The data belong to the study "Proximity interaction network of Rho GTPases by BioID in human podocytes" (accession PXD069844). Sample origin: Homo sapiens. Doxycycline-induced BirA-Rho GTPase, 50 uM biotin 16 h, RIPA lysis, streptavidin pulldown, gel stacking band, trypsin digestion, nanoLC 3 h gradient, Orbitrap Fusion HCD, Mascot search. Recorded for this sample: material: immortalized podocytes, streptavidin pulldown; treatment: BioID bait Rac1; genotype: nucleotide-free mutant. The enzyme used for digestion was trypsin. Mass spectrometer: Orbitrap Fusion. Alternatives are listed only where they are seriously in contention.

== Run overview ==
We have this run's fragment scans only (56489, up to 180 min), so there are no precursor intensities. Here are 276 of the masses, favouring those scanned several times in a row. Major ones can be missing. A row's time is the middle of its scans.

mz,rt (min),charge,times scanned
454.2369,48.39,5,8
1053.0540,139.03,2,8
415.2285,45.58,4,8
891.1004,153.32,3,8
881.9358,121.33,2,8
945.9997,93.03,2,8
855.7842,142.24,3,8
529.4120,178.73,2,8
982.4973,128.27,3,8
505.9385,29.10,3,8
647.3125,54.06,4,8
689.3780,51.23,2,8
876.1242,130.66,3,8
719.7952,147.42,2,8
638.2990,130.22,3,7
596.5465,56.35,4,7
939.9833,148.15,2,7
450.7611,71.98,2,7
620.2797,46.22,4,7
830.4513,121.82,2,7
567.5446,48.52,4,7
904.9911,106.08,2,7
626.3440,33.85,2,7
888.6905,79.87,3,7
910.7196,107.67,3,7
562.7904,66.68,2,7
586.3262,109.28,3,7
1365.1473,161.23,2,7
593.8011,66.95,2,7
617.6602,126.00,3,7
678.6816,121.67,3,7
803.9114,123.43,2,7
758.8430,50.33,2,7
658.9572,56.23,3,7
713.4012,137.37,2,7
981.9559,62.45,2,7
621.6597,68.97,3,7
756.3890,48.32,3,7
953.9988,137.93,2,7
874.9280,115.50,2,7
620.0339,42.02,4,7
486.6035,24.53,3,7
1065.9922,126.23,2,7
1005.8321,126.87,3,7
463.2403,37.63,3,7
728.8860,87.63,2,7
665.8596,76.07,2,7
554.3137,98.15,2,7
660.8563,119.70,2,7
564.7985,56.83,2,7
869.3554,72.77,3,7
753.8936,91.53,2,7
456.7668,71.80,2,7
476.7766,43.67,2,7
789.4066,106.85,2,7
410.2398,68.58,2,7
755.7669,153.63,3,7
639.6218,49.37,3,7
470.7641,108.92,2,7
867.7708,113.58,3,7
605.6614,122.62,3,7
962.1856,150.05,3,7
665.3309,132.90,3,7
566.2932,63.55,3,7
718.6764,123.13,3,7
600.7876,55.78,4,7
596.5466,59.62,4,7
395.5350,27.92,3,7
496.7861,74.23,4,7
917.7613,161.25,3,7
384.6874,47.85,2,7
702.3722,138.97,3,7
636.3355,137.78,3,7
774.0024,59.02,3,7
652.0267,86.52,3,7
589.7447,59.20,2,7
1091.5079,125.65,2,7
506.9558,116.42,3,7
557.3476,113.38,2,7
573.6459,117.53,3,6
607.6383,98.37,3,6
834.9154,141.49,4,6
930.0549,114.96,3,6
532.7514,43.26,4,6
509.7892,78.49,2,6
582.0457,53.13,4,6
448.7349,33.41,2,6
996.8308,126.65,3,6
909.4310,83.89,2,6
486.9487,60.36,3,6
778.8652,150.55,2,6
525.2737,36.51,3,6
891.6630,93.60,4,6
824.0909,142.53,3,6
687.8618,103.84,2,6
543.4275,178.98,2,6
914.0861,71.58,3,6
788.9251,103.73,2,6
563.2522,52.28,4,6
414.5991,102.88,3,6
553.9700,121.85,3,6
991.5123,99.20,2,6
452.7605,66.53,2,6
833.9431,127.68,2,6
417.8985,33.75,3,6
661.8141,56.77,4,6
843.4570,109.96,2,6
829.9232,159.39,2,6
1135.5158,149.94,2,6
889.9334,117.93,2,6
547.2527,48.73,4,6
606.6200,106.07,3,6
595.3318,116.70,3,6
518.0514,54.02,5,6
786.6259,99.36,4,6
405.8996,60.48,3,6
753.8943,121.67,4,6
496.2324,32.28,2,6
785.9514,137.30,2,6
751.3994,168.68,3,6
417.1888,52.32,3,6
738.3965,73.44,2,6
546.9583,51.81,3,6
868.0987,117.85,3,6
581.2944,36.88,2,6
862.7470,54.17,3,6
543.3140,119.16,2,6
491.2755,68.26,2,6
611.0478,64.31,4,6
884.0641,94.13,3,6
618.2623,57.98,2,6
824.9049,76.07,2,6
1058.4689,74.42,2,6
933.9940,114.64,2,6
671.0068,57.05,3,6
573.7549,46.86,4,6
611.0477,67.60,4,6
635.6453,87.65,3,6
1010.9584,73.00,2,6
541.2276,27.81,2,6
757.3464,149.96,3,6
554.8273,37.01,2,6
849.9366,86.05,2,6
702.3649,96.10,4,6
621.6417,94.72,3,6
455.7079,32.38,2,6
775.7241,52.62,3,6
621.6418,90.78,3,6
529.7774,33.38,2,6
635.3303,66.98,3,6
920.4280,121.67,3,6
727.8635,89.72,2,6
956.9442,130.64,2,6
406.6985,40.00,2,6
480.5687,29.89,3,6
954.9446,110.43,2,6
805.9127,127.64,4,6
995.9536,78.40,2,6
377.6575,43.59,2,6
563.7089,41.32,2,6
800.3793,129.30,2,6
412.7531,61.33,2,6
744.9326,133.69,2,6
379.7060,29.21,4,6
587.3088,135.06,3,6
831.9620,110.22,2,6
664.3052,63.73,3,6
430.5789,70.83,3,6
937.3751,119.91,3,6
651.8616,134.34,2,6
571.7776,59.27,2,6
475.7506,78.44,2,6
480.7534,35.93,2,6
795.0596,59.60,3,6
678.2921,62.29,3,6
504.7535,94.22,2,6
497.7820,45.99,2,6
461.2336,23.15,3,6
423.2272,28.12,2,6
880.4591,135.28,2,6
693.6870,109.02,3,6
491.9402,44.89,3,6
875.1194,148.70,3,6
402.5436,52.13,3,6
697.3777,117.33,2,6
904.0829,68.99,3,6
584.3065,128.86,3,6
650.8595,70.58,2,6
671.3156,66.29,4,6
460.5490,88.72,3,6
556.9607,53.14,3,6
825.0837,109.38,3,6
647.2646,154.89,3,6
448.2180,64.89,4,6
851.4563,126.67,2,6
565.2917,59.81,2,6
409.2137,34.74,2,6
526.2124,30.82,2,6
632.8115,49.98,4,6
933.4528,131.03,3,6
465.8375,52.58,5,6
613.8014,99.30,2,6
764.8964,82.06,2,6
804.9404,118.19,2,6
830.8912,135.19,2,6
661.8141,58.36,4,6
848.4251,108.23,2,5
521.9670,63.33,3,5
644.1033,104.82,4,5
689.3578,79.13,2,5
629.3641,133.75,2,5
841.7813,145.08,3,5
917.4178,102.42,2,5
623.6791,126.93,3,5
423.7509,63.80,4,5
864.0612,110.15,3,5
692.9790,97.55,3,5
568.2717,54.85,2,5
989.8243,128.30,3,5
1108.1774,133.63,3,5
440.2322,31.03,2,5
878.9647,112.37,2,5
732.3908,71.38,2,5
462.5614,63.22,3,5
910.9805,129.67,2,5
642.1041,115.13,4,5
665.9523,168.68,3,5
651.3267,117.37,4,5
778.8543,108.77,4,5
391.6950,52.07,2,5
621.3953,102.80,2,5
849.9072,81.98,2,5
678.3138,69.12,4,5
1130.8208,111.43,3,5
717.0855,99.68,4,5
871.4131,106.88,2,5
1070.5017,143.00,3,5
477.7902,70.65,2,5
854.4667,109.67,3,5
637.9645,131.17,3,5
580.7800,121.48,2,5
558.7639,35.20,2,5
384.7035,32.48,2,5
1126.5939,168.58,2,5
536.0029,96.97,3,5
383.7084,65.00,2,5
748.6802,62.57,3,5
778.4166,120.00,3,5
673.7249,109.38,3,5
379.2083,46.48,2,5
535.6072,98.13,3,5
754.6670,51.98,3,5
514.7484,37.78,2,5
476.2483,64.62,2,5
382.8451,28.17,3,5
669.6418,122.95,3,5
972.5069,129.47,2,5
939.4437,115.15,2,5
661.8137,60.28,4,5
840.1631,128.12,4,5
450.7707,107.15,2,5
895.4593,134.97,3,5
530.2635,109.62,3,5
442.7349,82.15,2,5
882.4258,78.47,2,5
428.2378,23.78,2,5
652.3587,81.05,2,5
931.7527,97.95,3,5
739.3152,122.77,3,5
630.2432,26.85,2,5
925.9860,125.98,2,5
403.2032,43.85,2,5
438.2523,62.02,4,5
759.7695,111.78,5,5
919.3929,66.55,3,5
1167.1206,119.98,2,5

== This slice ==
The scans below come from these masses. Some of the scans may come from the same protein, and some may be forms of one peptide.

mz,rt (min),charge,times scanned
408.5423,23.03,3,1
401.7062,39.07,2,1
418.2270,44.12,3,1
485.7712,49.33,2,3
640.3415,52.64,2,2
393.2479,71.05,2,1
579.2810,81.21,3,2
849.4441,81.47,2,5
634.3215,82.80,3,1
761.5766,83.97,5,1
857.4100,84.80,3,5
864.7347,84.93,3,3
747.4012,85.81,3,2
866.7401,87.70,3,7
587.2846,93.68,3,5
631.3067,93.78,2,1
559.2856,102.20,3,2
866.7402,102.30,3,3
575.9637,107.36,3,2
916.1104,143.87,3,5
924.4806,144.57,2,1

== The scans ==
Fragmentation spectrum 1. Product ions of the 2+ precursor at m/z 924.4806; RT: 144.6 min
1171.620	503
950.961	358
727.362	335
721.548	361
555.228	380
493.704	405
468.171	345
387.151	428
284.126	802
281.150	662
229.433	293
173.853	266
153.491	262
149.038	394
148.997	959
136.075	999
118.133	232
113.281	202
Best hit: ILQNPISSGFNPEGIYV
How sure: low, 60%
Alternative assignments: something unlisted (low, 40%)
Protein: Ras association domain-containing protein 8 (RASSF8, Q8NHQ8), if the peptide is right
Ion assignments:
136.075  imm Y
284.126  PEG internal
281.150  y2
1171.620  b11

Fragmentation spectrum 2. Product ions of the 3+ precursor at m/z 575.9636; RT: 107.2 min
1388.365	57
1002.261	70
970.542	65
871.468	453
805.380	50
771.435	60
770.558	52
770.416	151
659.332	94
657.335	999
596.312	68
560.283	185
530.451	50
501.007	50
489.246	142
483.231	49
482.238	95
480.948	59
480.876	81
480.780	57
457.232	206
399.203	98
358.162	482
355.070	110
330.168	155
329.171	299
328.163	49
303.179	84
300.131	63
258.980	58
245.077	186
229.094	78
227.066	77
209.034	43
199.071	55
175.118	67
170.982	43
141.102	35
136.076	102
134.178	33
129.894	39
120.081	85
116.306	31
Best hit: (fo)-SELVANNVTLPAGEQR
How sure: fairly high, 85%
Alternative assignments: something unlisted (very low, 15%)
Protein: Lamina-associated polypeptide 2, isoforms beta/gamma (TMPO, P42167)
Ion assignments:
657.335  y6
358.162  b3
871.468  y8
329.171  y6^2+
457.232  b4
245.077  b2
560.283  y5
330.168  a3
770.416  y7
489.246  y4
399.203  VANN internal
303.179  y2
229.094  NN internal
227.066  b2-18
175.118  y1
970.542  y9
300.131  ANN internal
328.163  NNV internal

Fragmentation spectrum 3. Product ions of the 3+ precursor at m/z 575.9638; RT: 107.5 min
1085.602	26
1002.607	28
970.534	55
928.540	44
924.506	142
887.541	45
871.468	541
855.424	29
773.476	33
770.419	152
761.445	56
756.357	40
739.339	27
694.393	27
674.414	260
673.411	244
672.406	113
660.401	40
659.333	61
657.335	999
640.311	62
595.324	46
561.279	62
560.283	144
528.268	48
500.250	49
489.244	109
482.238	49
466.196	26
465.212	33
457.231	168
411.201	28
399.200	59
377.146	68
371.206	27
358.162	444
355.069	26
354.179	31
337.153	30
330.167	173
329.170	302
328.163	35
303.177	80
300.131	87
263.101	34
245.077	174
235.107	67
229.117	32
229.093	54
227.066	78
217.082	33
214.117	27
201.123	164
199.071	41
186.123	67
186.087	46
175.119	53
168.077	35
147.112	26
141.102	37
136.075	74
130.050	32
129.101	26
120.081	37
The same precursor as scan 2 and at about the same time. The peaks in common include scan 2's y2, y4, y5, y6, y6^2+, y7, y8 and y9.
Best hit: (fo)-SELVANNVTLPAGEQR
How sure: fairly high, 85%
Alternative assignments: something unlisted (very low, 15%)
Protein: Lamina-associated polypeptide 2, isoforms beta/gamma (TMPO, P42167)
Ion assignments:
657.335  y6
871.468  y8
358.162  b3
329.170  y6^2+
245.077  b2
330.167  a3
457.231  b4
201.123  VT internal
770.419  y7
560.283  y5
489.244  y4
300.131  ANN internal
303.177  y2
227.066  b2-18
186.123  NV-28 internal
640.311  y6-17
399.200  VANN internal
970.534  y9
229.093  NN internal
175.119  y1
528.268  b5
186.087  AN internal
756.357  b7
328.163  NNV internal
217.082  a2
855.424  b8
214.117  NV internal

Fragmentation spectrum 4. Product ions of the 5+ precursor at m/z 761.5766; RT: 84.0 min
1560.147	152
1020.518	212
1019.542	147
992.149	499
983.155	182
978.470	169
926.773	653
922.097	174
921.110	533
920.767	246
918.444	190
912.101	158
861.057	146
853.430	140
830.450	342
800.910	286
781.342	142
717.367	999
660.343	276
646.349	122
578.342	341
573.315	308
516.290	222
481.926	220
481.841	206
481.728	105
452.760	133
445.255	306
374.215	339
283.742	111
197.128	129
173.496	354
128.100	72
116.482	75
Best hit: NRPPLPAGTN(deam)SKGPPDFSSDEEREPTPVLGSGAAAAGR
How sure: medium, 80%
Alternative assignments: something unlisted (very low, 20%)
Protein: Lamina-associated polypeptide 2, isoforms beta/gamma (TMPO, P42167), if the peptide is right
Ion assignments:
717.367  y9
926.773  b26^3+
992.149  b28^3+
830.450  y10
578.342  b5
374.215  y4
573.315  y7
445.255  y5
800.910  b16^2+
660.343  y8
516.290  y6
1019.542  b10
452.760  b9^2+
197.128  PV internal
646.349  b13^2+

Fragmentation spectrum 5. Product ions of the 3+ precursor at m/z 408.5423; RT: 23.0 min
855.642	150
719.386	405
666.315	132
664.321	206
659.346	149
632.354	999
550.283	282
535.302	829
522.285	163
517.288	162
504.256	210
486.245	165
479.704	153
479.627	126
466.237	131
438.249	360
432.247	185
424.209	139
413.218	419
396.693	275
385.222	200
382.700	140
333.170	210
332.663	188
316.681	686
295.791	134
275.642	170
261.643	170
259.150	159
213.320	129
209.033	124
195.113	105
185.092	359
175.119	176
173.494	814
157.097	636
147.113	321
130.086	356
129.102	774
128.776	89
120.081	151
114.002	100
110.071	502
Best hit: (fo)-RVEHNQVGEK
How sure: medium, 75%
Alternative assignments: something unlisted (very low, 25%)
Protein: a variant or close relative of Lamina-associated polypeptide 2, isoforms beta/gamma (TMPO, P42167), if the peptide is right
Ion assignments:
129.102  y1-18
110.071  imm H
413.218  b3
130.086  y1-17
147.113  y1
396.693  b6^2+
664.321  b5
385.222  a3
332.663  b5^2+
432.247  y4
275.642  b4^2+

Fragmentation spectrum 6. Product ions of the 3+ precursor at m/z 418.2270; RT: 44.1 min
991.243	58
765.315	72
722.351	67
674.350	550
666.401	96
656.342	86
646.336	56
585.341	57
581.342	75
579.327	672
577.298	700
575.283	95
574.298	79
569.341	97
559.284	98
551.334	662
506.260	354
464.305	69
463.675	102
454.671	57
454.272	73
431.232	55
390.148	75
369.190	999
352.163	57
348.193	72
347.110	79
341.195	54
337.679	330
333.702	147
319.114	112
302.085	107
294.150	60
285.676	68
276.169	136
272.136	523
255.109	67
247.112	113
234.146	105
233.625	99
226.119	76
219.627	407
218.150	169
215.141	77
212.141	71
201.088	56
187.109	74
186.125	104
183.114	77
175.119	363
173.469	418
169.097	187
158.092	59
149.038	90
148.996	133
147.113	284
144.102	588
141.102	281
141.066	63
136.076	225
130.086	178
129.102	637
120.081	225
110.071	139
Best hit: N(deam)RPPLPAGTNSK
How sure: high, 98%
Protein: Lamina-associated polypeptide 2, isoforms beta/gamma (TMPO, P42167)
Ion assignments:
369.190  b3
577.298  y6
579.327  b5
551.334  a5
129.102  y1-18
674.350  y7
272.136  b2
506.260  y5
337.679  y7^2+
147.113  y1
141.102  PA-28 internal
169.097  PA internal
130.086  y1-17
234.146  y2
233.625  b4^2+
559.284  y6-18
656.342  y7-18
226.119  PAG internal
348.193  y3
255.109  b2-17
352.163  b3-17
431.232  y4-18
341.195  a3

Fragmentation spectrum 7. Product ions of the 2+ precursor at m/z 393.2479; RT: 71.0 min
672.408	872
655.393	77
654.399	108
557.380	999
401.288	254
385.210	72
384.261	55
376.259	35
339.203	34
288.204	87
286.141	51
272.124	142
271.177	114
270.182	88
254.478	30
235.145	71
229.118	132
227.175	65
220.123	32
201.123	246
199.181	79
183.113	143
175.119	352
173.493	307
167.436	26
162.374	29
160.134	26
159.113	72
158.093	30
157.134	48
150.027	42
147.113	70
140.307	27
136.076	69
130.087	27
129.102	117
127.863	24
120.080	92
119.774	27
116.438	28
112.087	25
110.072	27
Best hit: IDGVLIR
How sure: high, 99%
Protein: TIP41-like protein (TIPRL, O75663)
Ion assignments:
557.380  y5
672.408  y6
175.119  y1
401.288  y3
201.123  a2
272.124  DGV internal
229.118  b2
271.177  y2-17
654.399  y6-18
270.182  GVL internal
288.204  y2
199.181  LI-28 internal
385.210  b4
227.175  LI internal
384.261  y3-17
286.141  b3
158.093  y1-17
112.087  imm R-17

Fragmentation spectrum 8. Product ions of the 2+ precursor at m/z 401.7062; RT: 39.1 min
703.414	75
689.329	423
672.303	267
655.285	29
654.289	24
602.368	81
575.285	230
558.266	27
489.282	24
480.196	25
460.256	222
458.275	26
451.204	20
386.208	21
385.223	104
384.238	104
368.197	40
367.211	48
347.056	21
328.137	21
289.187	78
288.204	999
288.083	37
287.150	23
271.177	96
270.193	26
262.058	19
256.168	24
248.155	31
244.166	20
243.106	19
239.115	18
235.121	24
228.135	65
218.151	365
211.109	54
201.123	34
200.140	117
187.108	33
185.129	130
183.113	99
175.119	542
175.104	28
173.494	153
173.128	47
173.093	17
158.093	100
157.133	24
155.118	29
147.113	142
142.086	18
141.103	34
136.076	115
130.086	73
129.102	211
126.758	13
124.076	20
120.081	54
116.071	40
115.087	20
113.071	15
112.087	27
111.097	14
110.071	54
Best hit: INDGDLR
How sure: high, 99%
Protein: Partitioning defective 3 homolog (PARD3, Q8TEW0)
Ion assignments:
288.204  y2
175.119  y1
689.329  y6
672.303  y6-17
575.285  y5
460.256  y4
200.140  a2
385.223  y3-18
158.093  y1-17
271.177  y2-17
228.135  b2
211.109  b2-17
288.083  DGD internal
112.087  imm R-17
558.266  y5-17
270.193  y2-18
386.208  y3-17

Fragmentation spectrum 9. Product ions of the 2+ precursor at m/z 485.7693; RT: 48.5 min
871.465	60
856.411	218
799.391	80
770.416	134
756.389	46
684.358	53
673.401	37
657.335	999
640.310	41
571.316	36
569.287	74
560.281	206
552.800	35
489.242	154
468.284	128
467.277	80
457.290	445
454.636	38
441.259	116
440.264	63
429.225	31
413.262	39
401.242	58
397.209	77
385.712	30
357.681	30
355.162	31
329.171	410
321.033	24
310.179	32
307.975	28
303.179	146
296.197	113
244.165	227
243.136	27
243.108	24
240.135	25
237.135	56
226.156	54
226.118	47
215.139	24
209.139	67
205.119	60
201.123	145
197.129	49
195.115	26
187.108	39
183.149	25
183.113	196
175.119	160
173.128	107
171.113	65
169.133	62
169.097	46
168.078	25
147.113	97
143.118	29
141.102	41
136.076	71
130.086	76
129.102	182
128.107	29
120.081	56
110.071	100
Relative to scan 2, this peptide measures about 755.34 Da lighter. Shared peaks include scan 2's y1, y2, y4, y5, y6, y6^2+, y7 and y8.
Best hit: VTLPAGEQR
How sure: high, 99%
Protein: Lamina-associated polypeptide 2, isoforms beta/gamma (TMPO, P42167)
Ion assignments:
657.335  y6
329.171  y6^2+
560.281  y5
183.113  b2-18
175.119  y1
489.242  y4
303.179  y2
201.123  b2
770.416  y7
296.197  b3-18
173.128  a2
871.465  y8
197.129  TL-18 internal
226.118  PAG internal
169.097  PA internal
640.310  y6-17
141.102  PA-28 internal
355.162  PAGE internal
385.712  y7^2+
215.139  TL internal

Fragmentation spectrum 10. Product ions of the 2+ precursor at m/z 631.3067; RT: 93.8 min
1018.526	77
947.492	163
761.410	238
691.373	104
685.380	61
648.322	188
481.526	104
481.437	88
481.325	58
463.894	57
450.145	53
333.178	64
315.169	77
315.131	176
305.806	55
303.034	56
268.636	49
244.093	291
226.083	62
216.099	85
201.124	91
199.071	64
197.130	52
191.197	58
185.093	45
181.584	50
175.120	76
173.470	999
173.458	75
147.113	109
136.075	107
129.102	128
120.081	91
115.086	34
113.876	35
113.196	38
Best hit: NEAWLSEVEGK
How sure: high, 99%
Protein: Formin-binding protein 1-like (FNBP1L, Q5T0N5)
Ion assignments:
244.093  b2
761.410  y7
648.322  y6
315.131  b3
947.492  y8
129.102  y1-18
147.113  y1
216.099  a2
315.169  y3-18
1018.526  y9
333.178  y3
226.083  b2-18

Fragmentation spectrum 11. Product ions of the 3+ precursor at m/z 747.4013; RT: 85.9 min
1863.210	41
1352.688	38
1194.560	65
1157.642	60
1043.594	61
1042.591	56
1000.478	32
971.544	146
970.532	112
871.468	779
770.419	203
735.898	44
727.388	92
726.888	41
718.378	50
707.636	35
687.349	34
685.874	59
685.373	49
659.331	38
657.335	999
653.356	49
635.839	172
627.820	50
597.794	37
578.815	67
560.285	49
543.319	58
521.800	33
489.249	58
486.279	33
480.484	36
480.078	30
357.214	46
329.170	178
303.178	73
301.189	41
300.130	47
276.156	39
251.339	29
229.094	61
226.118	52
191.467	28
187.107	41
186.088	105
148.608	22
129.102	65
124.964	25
Relative to scan 9, this peptide measures about 1269.66 Da heavier. Shared peaks include scan 9's y2, y4, y5, y6, y6^2+, y7 and y8.
Best hit: DKLK(cm)SELVANNVTLPAGEQR
How sure: medium, 70%
Alternative assignments: something unlisted (very low, 30%)
Protein: Lamina-associated polypeptide 2, isoforms beta/gamma (TMPO, P42167), if the peptide is right
Ion assignments:
657.335  y6
871.468  y8
770.419  y7
329.170  y6^2+
635.839  b11^2+
971.544  b8
970.532  y9
186.088  AN internal
727.388  b13-17^2+
303.178  y2
578.815  b10^2+
1043.594  b9 isotope
229.094  NN internal
685.874  b12^2+ isotope
543.319  b4
489.249  y4
1042.591  b9
226.118  b2-18
685.373  b12^2+
560.285  y5
300.130  ANN internal
357.214  b3
735.898  b13^2+
726.888  b13-18^2+
1352.688  b12-17
486.279  b8^2+
521.800  b9^2+

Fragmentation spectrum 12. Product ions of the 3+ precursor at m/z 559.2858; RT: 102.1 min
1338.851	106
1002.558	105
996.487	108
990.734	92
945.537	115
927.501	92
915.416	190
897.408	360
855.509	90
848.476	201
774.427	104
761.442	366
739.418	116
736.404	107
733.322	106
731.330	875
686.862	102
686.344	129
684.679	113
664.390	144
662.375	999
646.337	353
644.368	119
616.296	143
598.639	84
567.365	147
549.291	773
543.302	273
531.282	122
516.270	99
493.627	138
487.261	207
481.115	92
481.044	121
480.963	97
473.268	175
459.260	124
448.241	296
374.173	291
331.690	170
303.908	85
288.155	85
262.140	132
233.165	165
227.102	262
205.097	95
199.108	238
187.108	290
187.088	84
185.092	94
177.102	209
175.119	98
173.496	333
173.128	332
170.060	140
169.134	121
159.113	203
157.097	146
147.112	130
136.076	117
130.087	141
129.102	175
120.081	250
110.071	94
Best hit: PEFLEDPSVLTK(cm)DK
How sure: medium, 75%
Alternative assignments: something unlisted (very low, 25%)
Protein: Lamina-associated polypeptide 2, isoforms beta/gamma (TMPO, P42167), if the peptide is right
Ion assignments:
662.375  y5
731.330  b6
549.291  y4
761.442  y6
897.408  b8-18
448.241  y3
374.173  b3
187.108  SV internal
227.102  b2
120.081  imm F
199.108  a2
487.261  b4
159.113  SV-28 internal
848.476  y7
915.416  b8
473.268  y8^2+
129.102  y1-18
331.690  y5^2+
157.097  PS-28 internal
616.296  b5
130.087  y1-17
262.140  y2
147.112  y1
459.260  a4
531.282  y4-18
644.368  y5-18
945.537  y8
996.487  b9-18
516.270  LTK(cm)D internal
185.092  PS internal
288.155  TK(cm) internal

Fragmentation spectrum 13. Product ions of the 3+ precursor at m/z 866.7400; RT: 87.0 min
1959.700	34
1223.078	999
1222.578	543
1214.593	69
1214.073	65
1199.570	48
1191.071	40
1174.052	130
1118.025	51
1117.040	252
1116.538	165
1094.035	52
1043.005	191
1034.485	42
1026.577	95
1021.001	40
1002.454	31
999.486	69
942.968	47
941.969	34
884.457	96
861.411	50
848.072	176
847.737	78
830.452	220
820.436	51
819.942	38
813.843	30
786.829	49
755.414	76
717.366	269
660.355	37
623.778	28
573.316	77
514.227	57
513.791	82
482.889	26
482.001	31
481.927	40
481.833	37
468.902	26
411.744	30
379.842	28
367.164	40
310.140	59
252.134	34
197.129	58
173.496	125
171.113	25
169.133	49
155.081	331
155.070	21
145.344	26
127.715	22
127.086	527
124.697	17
Best hit: GPPDFSS(fo)DEEREPTPVLGSGAAAAGR
How sure: fairly high, 85%
Alternative assignments: something unlisted (very low, 15%)
Protein: Lamina-associated polypeptide 2, isoforms beta/gamma (TMPO, P42167)
Ion assignments:
1223.078  y24^2+ isotope
1222.578  y24^2+
127.086  a2
155.081  b2
717.366  y9
1117.040  y22^2+ isotope
830.452  y10
1043.005  y21^2+
848.072  y25^3+ isotope
1116.538  y22^2+
1174.052  y23^2+
884.457  y18^2+
1026.577  y12
513.791  y12^2+
847.737  y25^3+
573.316  y7
755.414  y16^2+
999.486  y20^2+
1214.073  y24-17^2+
310.140  PPD internal
197.129  PV internal
514.227  b5
786.829  b14^2+
169.133  PV-28 internal
1034.485  y21-17^2+
367.164  b4
819.942  y17^2+
941.969  y19^2+
252.134  b3
171.113  LG internal

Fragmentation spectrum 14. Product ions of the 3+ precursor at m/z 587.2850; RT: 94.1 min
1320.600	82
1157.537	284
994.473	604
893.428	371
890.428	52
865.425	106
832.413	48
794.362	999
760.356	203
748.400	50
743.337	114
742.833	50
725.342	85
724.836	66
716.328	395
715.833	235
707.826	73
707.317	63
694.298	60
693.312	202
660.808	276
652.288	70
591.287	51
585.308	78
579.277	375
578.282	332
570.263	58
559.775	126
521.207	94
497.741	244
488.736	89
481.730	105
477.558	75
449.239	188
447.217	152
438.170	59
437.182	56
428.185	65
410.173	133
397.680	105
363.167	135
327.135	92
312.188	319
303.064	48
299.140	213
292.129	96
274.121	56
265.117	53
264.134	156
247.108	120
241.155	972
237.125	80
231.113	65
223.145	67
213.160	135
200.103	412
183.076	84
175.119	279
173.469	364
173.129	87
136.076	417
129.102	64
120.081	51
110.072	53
Best hit: unidentified

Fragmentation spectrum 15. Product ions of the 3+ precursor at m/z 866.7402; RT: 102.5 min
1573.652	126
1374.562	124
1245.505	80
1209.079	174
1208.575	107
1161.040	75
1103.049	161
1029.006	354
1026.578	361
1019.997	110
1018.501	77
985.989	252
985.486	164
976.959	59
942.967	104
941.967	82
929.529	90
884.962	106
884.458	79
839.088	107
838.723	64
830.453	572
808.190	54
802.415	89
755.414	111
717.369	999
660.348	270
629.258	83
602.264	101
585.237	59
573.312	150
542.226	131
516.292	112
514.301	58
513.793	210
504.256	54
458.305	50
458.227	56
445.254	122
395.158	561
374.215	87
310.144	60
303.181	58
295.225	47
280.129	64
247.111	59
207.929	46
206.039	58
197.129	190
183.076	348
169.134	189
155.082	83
Same precursor as scan 13, but 15 min later. A modification may sit on another residue here, which would move the fragments between the two sites. Shared peaks include scan 13's y7, y9, y10, y12, y12^2+, y16^2+, y18^2+ and y19^2+.
Best hit: (fo)-GPPDFSSDEEREPTPVLGSGAAAAGR
How sure: fairly high, 90%
Protein: Lamina-associated polypeptide 2, isoforms beta/gamma (TMPO, P42167)
Ion assignments:
717.369  y9
830.453  y10
395.158  b4
1026.578  y12
1029.006  y21^2+
183.076  b2
660.348  y8
985.989  y20^2+ isotope
513.793  y12^2+
197.129  PV internal
169.134  PV-28 internal
1209.079  y24^2+ isotope
985.486  y20^2+
573.312  y7
542.226  b5
1374.562  b12
445.254  y5
516.292  y6
755.414  y16^2+
1019.997  y21-18^2+
1208.575  y24^2+
884.962  y18^2+ isotope
929.529  y11
374.215  y4
629.258  b6
155.082  a2
941.967  y19^2+
1245.505  b11
884.458  y18^2+
280.129  b3
310.144  PPD internal
976.959  y20-17^2+
303.181  y3

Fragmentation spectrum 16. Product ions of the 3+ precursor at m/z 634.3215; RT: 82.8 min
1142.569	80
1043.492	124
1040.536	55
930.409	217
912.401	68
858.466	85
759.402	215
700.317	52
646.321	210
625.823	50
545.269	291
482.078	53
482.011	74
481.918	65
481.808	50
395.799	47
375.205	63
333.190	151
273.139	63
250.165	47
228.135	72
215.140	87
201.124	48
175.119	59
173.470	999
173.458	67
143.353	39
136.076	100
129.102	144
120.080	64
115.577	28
Best hit: ELKAEDEDIVLTPDGTR
How sure: fairly high, 90%
Protein: a variant or close relative of Partitioning defective 3 homolog (PARD3, Q8TEW0)
Ion assignments:
545.269  y5
930.409  b8
759.402  y7
646.321  y6
333.190  y3
1043.492  b9
215.140  a2
858.466  y8
1142.569  b10
912.401  b8-18
273.139  y5^2+
175.119  y1

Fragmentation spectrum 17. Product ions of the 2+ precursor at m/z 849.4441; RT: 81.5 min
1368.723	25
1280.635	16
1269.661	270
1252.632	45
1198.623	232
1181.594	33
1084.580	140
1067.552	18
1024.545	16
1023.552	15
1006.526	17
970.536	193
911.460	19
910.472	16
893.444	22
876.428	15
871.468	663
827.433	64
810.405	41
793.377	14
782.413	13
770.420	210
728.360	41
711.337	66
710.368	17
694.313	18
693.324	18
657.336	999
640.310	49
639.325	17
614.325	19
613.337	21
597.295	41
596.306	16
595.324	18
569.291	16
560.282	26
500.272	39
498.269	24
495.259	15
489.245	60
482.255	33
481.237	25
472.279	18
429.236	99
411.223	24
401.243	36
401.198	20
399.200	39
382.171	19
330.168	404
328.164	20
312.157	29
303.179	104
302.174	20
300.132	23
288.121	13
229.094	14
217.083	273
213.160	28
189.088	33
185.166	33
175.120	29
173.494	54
Against scan 2, the neutral mass is about 28.00 Da lighter. The peaks in common include scan 2's y1, y2, y4, y5, y6, y7, y8 and y9. Moved by the same mass: scan 2's b2 to 217.083, b3 to 330.168, b4 to 429.236.
Best hit: SELVANNVTLPAGEQR
How sure: high, 99%
Protein: Lamina-associated polypeptide 2, isoforms beta/gamma (TMPO, P42167)
Ion assignments:
657.336  y6
871.468  y8
330.168  b3
217.083  b2
1269.661  y12
1198.623  y11
770.420  y7
970.536  y9
1084.580  y10
303.179  y2
429.236  b4
711.337  b7-17
827.433  b8
489.245  y4
640.310  y6-17
1252.632  y12-17
728.360  b7
810.405  b8-17
597.295  b6-17
399.200  VANN internal
500.272  b5
401.243  a4
185.166  LV-28 internal
1181.594  y11-17
189.088  a2
175.120  y1
312.157  b3-18
213.160  LV internal
560.282  y5
1368.723  y13
411.223  b4-18
300.132  ANN internal
302.174  a3
328.164  NNV internal
911.460  b9-17
1067.552  y10-17
472.279  a5
639.325  y6-18
910.472  b9-18
596.306  b6-18
1024.545  b10-17
1023.552  b10-18
229.094  NN internal

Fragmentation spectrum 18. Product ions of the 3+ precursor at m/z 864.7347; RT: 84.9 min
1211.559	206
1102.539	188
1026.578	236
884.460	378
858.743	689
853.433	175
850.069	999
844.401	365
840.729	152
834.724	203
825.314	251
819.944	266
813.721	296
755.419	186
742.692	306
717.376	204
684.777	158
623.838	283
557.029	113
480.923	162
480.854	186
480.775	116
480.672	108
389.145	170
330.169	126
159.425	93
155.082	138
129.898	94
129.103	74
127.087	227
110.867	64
Best hit: GPPDFSSDEEREPTPVLGSGAAAAGR with a sodium ion in place of a proton (+21.982 Da) (unlocalised)
How sure: low, 40%
Alternative assignments: something unlisted (low, 60%)
Protein: Lamina-associated polypeptide 2, isoforms beta/gamma (TMPO, P42167), if the peptide is right
Ion assignments:
858.743  prec-18^3+
884.460  y18^2+
819.944  y17^2+
825.314  b8
1026.578  y12
127.087  a2
717.376  y9
1102.539  y22^2+
755.419  y16^2+
389.145  b4
684.777  b12^2+
155.082  b2

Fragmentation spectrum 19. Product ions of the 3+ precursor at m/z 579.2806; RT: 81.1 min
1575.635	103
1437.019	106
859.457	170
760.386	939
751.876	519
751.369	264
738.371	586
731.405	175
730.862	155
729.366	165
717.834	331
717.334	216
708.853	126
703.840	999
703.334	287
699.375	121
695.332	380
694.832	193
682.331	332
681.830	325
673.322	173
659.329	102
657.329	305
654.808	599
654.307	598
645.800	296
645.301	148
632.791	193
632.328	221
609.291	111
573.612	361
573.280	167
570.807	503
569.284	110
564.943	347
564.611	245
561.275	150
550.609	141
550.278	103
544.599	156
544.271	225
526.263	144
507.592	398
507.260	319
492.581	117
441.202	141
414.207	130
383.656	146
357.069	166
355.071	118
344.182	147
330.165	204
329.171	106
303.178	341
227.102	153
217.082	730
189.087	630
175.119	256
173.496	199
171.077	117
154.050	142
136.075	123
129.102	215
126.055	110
Best hit: none found

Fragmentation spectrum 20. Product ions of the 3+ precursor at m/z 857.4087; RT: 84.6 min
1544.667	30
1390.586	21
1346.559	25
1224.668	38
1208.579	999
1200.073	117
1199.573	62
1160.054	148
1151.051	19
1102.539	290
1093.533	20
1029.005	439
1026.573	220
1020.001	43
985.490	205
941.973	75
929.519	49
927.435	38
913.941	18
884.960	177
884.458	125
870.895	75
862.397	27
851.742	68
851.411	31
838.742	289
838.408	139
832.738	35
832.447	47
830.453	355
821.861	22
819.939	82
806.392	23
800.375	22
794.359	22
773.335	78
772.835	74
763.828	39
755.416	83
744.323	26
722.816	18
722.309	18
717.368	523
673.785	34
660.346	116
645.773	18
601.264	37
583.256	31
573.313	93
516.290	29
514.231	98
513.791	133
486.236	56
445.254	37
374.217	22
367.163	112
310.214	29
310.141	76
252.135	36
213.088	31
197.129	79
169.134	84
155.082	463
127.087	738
Compared with scan 13, the neutral mass is about 27.99 Da lighter. Recurring here: scan 13's y9, y10, y12, y12^2+, y16^2+, y17^2+, y18^2+ and y19^2+. Shifted by that mass, divided by the ion's charge: that scan's b14^2+ to 772.835, y20^2+ to 985.490, y21^2+ to 1029.005, y22^2+ to 1102.539, y23^2+ to 1160.054.
Best hit: GPPDFSSDEEREPTPVLGSGAAAAGR
How sure: high, 99%
Protein: Lamina-associated polypeptide 2, isoforms beta/gamma (TMPO, P42167)
Ion assignments:
1208.579  y24^2+
127.087  a2
717.368  y9
155.082  b2
1029.005  y21^2+
830.453  y10
1102.539  y22^2+
838.742  y25^3+ isotope
1026.573  y12
985.490  y20^2+
884.960  y18^2+ isotope
1160.054  y23^2+
838.408  y25^3+
513.791  y12^2+
884.458  y18^2+
1200.073  y24-17^2+
660.346  y8
367.163  b4
514.231  b5
573.313  y7
169.134  PV-28 internal
755.416  y16^2+
819.939  y17^2+
197.129  PV internal
773.335  b14^2+ isotope
310.141  PPD internal
941.973  y19^2+
870.895  b16^2+
772.835  b14^2+
851.742  prec-17^3+
1199.573  y24-18^2+
486.236  a5
929.519  y11
1020.001  y21-18^2+
763.828  b14-18^2+
1224.668  y14
927.435  b17^2+
445.254  y5
601.264  b6
252.135  b3
673.785  b12^2+
583.256  b6-18
851.411  prec-18^3+
213.088  PD internal
1544.667  b14
310.214  PVL internal
516.290  y6
1346.559  b12
374.217  y4
1093.533  y22-18^2+
1151.051  y23-18^2+
722.816  b13^2+ isotope
722.309  b13^2+

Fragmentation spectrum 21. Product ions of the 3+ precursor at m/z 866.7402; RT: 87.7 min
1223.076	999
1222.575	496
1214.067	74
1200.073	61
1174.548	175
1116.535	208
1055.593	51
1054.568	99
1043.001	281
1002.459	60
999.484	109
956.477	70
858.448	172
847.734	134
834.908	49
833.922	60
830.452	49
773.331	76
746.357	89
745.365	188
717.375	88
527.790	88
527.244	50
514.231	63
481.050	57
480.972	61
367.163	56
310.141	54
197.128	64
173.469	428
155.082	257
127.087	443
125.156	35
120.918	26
Best hit: GPPDFSSDEEREPTPVLGS(fo)GAAAAGR
How sure: very low, 35%
Alternative assignments: something unlisted (medium, 65%)
Protein: Lamina-associated polypeptide 2, isoforms beta/gamma (TMPO, P42167), if the peptide is right
Ion assignments:
1223.076  y24^2+ isotope
1222.575  y24^2+
127.087  a2
1043.001  y21^2+
155.082  b2
1116.535  y22^2+
745.365  y9
858.448  y10
847.734  y25^3+
999.484  y20^2+
1054.568  y12
527.790  y12^2+
1214.067  y24-17^2+
197.128  PV internal
514.231  b5
367.163  b4
310.141  PPD internal

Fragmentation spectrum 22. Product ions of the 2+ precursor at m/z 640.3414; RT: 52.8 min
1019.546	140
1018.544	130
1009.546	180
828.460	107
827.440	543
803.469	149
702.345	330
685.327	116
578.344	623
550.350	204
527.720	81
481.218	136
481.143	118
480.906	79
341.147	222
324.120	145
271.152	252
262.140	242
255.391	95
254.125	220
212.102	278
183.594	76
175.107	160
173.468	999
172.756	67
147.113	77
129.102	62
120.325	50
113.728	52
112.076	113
Best hit: NRPPLPAGTNS(fo)K
How sure: low, 40%
Alternative assignments: something unlisted (low, 60%)
Protein: Lamina-associated polypeptide 2, isoforms beta/gamma (TMPO, P42167), if the peptide is right
Ion assignments:
578.344  b5
702.345  y7
271.152  b2
262.140  y2
254.125  b2-17
550.350  a5
1019.546  b10 isotope
1018.544  b10
147.113  y1
129.102  y1-18

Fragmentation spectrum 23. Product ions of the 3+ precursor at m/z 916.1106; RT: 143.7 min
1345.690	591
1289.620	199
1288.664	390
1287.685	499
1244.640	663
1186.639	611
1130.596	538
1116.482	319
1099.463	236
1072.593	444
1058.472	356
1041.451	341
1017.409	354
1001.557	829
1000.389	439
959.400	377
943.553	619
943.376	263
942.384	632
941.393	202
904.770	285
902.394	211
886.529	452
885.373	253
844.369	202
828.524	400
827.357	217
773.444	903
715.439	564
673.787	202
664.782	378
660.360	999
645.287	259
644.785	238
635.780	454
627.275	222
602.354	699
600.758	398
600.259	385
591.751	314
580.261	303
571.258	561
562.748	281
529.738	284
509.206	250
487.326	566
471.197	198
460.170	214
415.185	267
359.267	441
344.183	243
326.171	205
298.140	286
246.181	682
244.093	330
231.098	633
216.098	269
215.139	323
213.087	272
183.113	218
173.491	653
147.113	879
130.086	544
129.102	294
Best hit: no confident match

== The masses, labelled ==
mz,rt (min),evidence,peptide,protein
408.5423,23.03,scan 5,(fo)-RVEHNQVGEK (uncertain),"a variant or close relative of TMPO, if the peptide is right"
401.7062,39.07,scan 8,INDGDLR,PARD3
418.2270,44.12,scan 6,N(deam)RPPLPAGTNSK,TMPO
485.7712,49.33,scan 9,VTLPAGEQR,TMPO
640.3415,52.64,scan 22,NRPPLPAGTNS(fo)K (only a guess),"TMPO, if the peptide is right"
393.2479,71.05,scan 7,IDGVLIR,TIPRL
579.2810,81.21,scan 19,not assigned,-
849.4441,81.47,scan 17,SELVANNVTLPAGEQR,TMPO
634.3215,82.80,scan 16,ELKAEDEDIVLTPDGTR,a variant or close relative of PARD3
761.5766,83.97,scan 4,NRPPLPAGTN(deam)SKGPPDFSSDEEREPTPVLGSGAAAAGR (uncertain),"TMPO, if the peptide is right"
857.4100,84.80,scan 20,GPPDFSSDEEREPTPVLGSGAAAAGR,TMPO
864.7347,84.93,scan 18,GPPDFSSDEEREPTPVLGSGAAAAGR + a sodium ion in place of a proton (+21.982 Da) (site open) (only a guess),"TMPO, if the peptide is right"
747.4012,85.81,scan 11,DKLK(cm)SELVANNVTLPAGEQR (uncertain),"TMPO, if the peptide is right"
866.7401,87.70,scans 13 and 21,GPPDFSS(fo)DEEREPTPVLGSGAAAAGR,TMPO
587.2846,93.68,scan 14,not assigned,-
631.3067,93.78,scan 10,NEAWLSEVEGK,FNBP1L
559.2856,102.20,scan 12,PEFLEDPSVLTK(cm)DK (uncertain),"TMPO, if the peptide is right"
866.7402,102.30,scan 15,(fo)-GPPDFSSDEEREPTPVLGSGAAAAGR,TMPO
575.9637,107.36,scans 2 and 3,(fo)-SELVANNVTLPAGEQR,TMPO
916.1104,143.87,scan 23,not assigned,-
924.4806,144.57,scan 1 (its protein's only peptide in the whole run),ILQNPISSGFNPEGIYV (uncertain),"RASSF8, if the peptide is right (rests on one peptide)"

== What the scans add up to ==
- Scans 2, 3, 6, 9, 13, 15, 17 and 20: 4 peptides of Lamina-associated polypeptide 2, isoforms beta/gamma (TMPO, P42167). These scans cover residues 18-33 and 49-86 of its 454 residues. Scans 4, 5, 11, 12, 18, 21 and 22 may belong here too.
- Scans 8 and 16: 2 peptides of Partitioning defective 3 homolog (PARD3, Q8TEW0) or of its close relatives.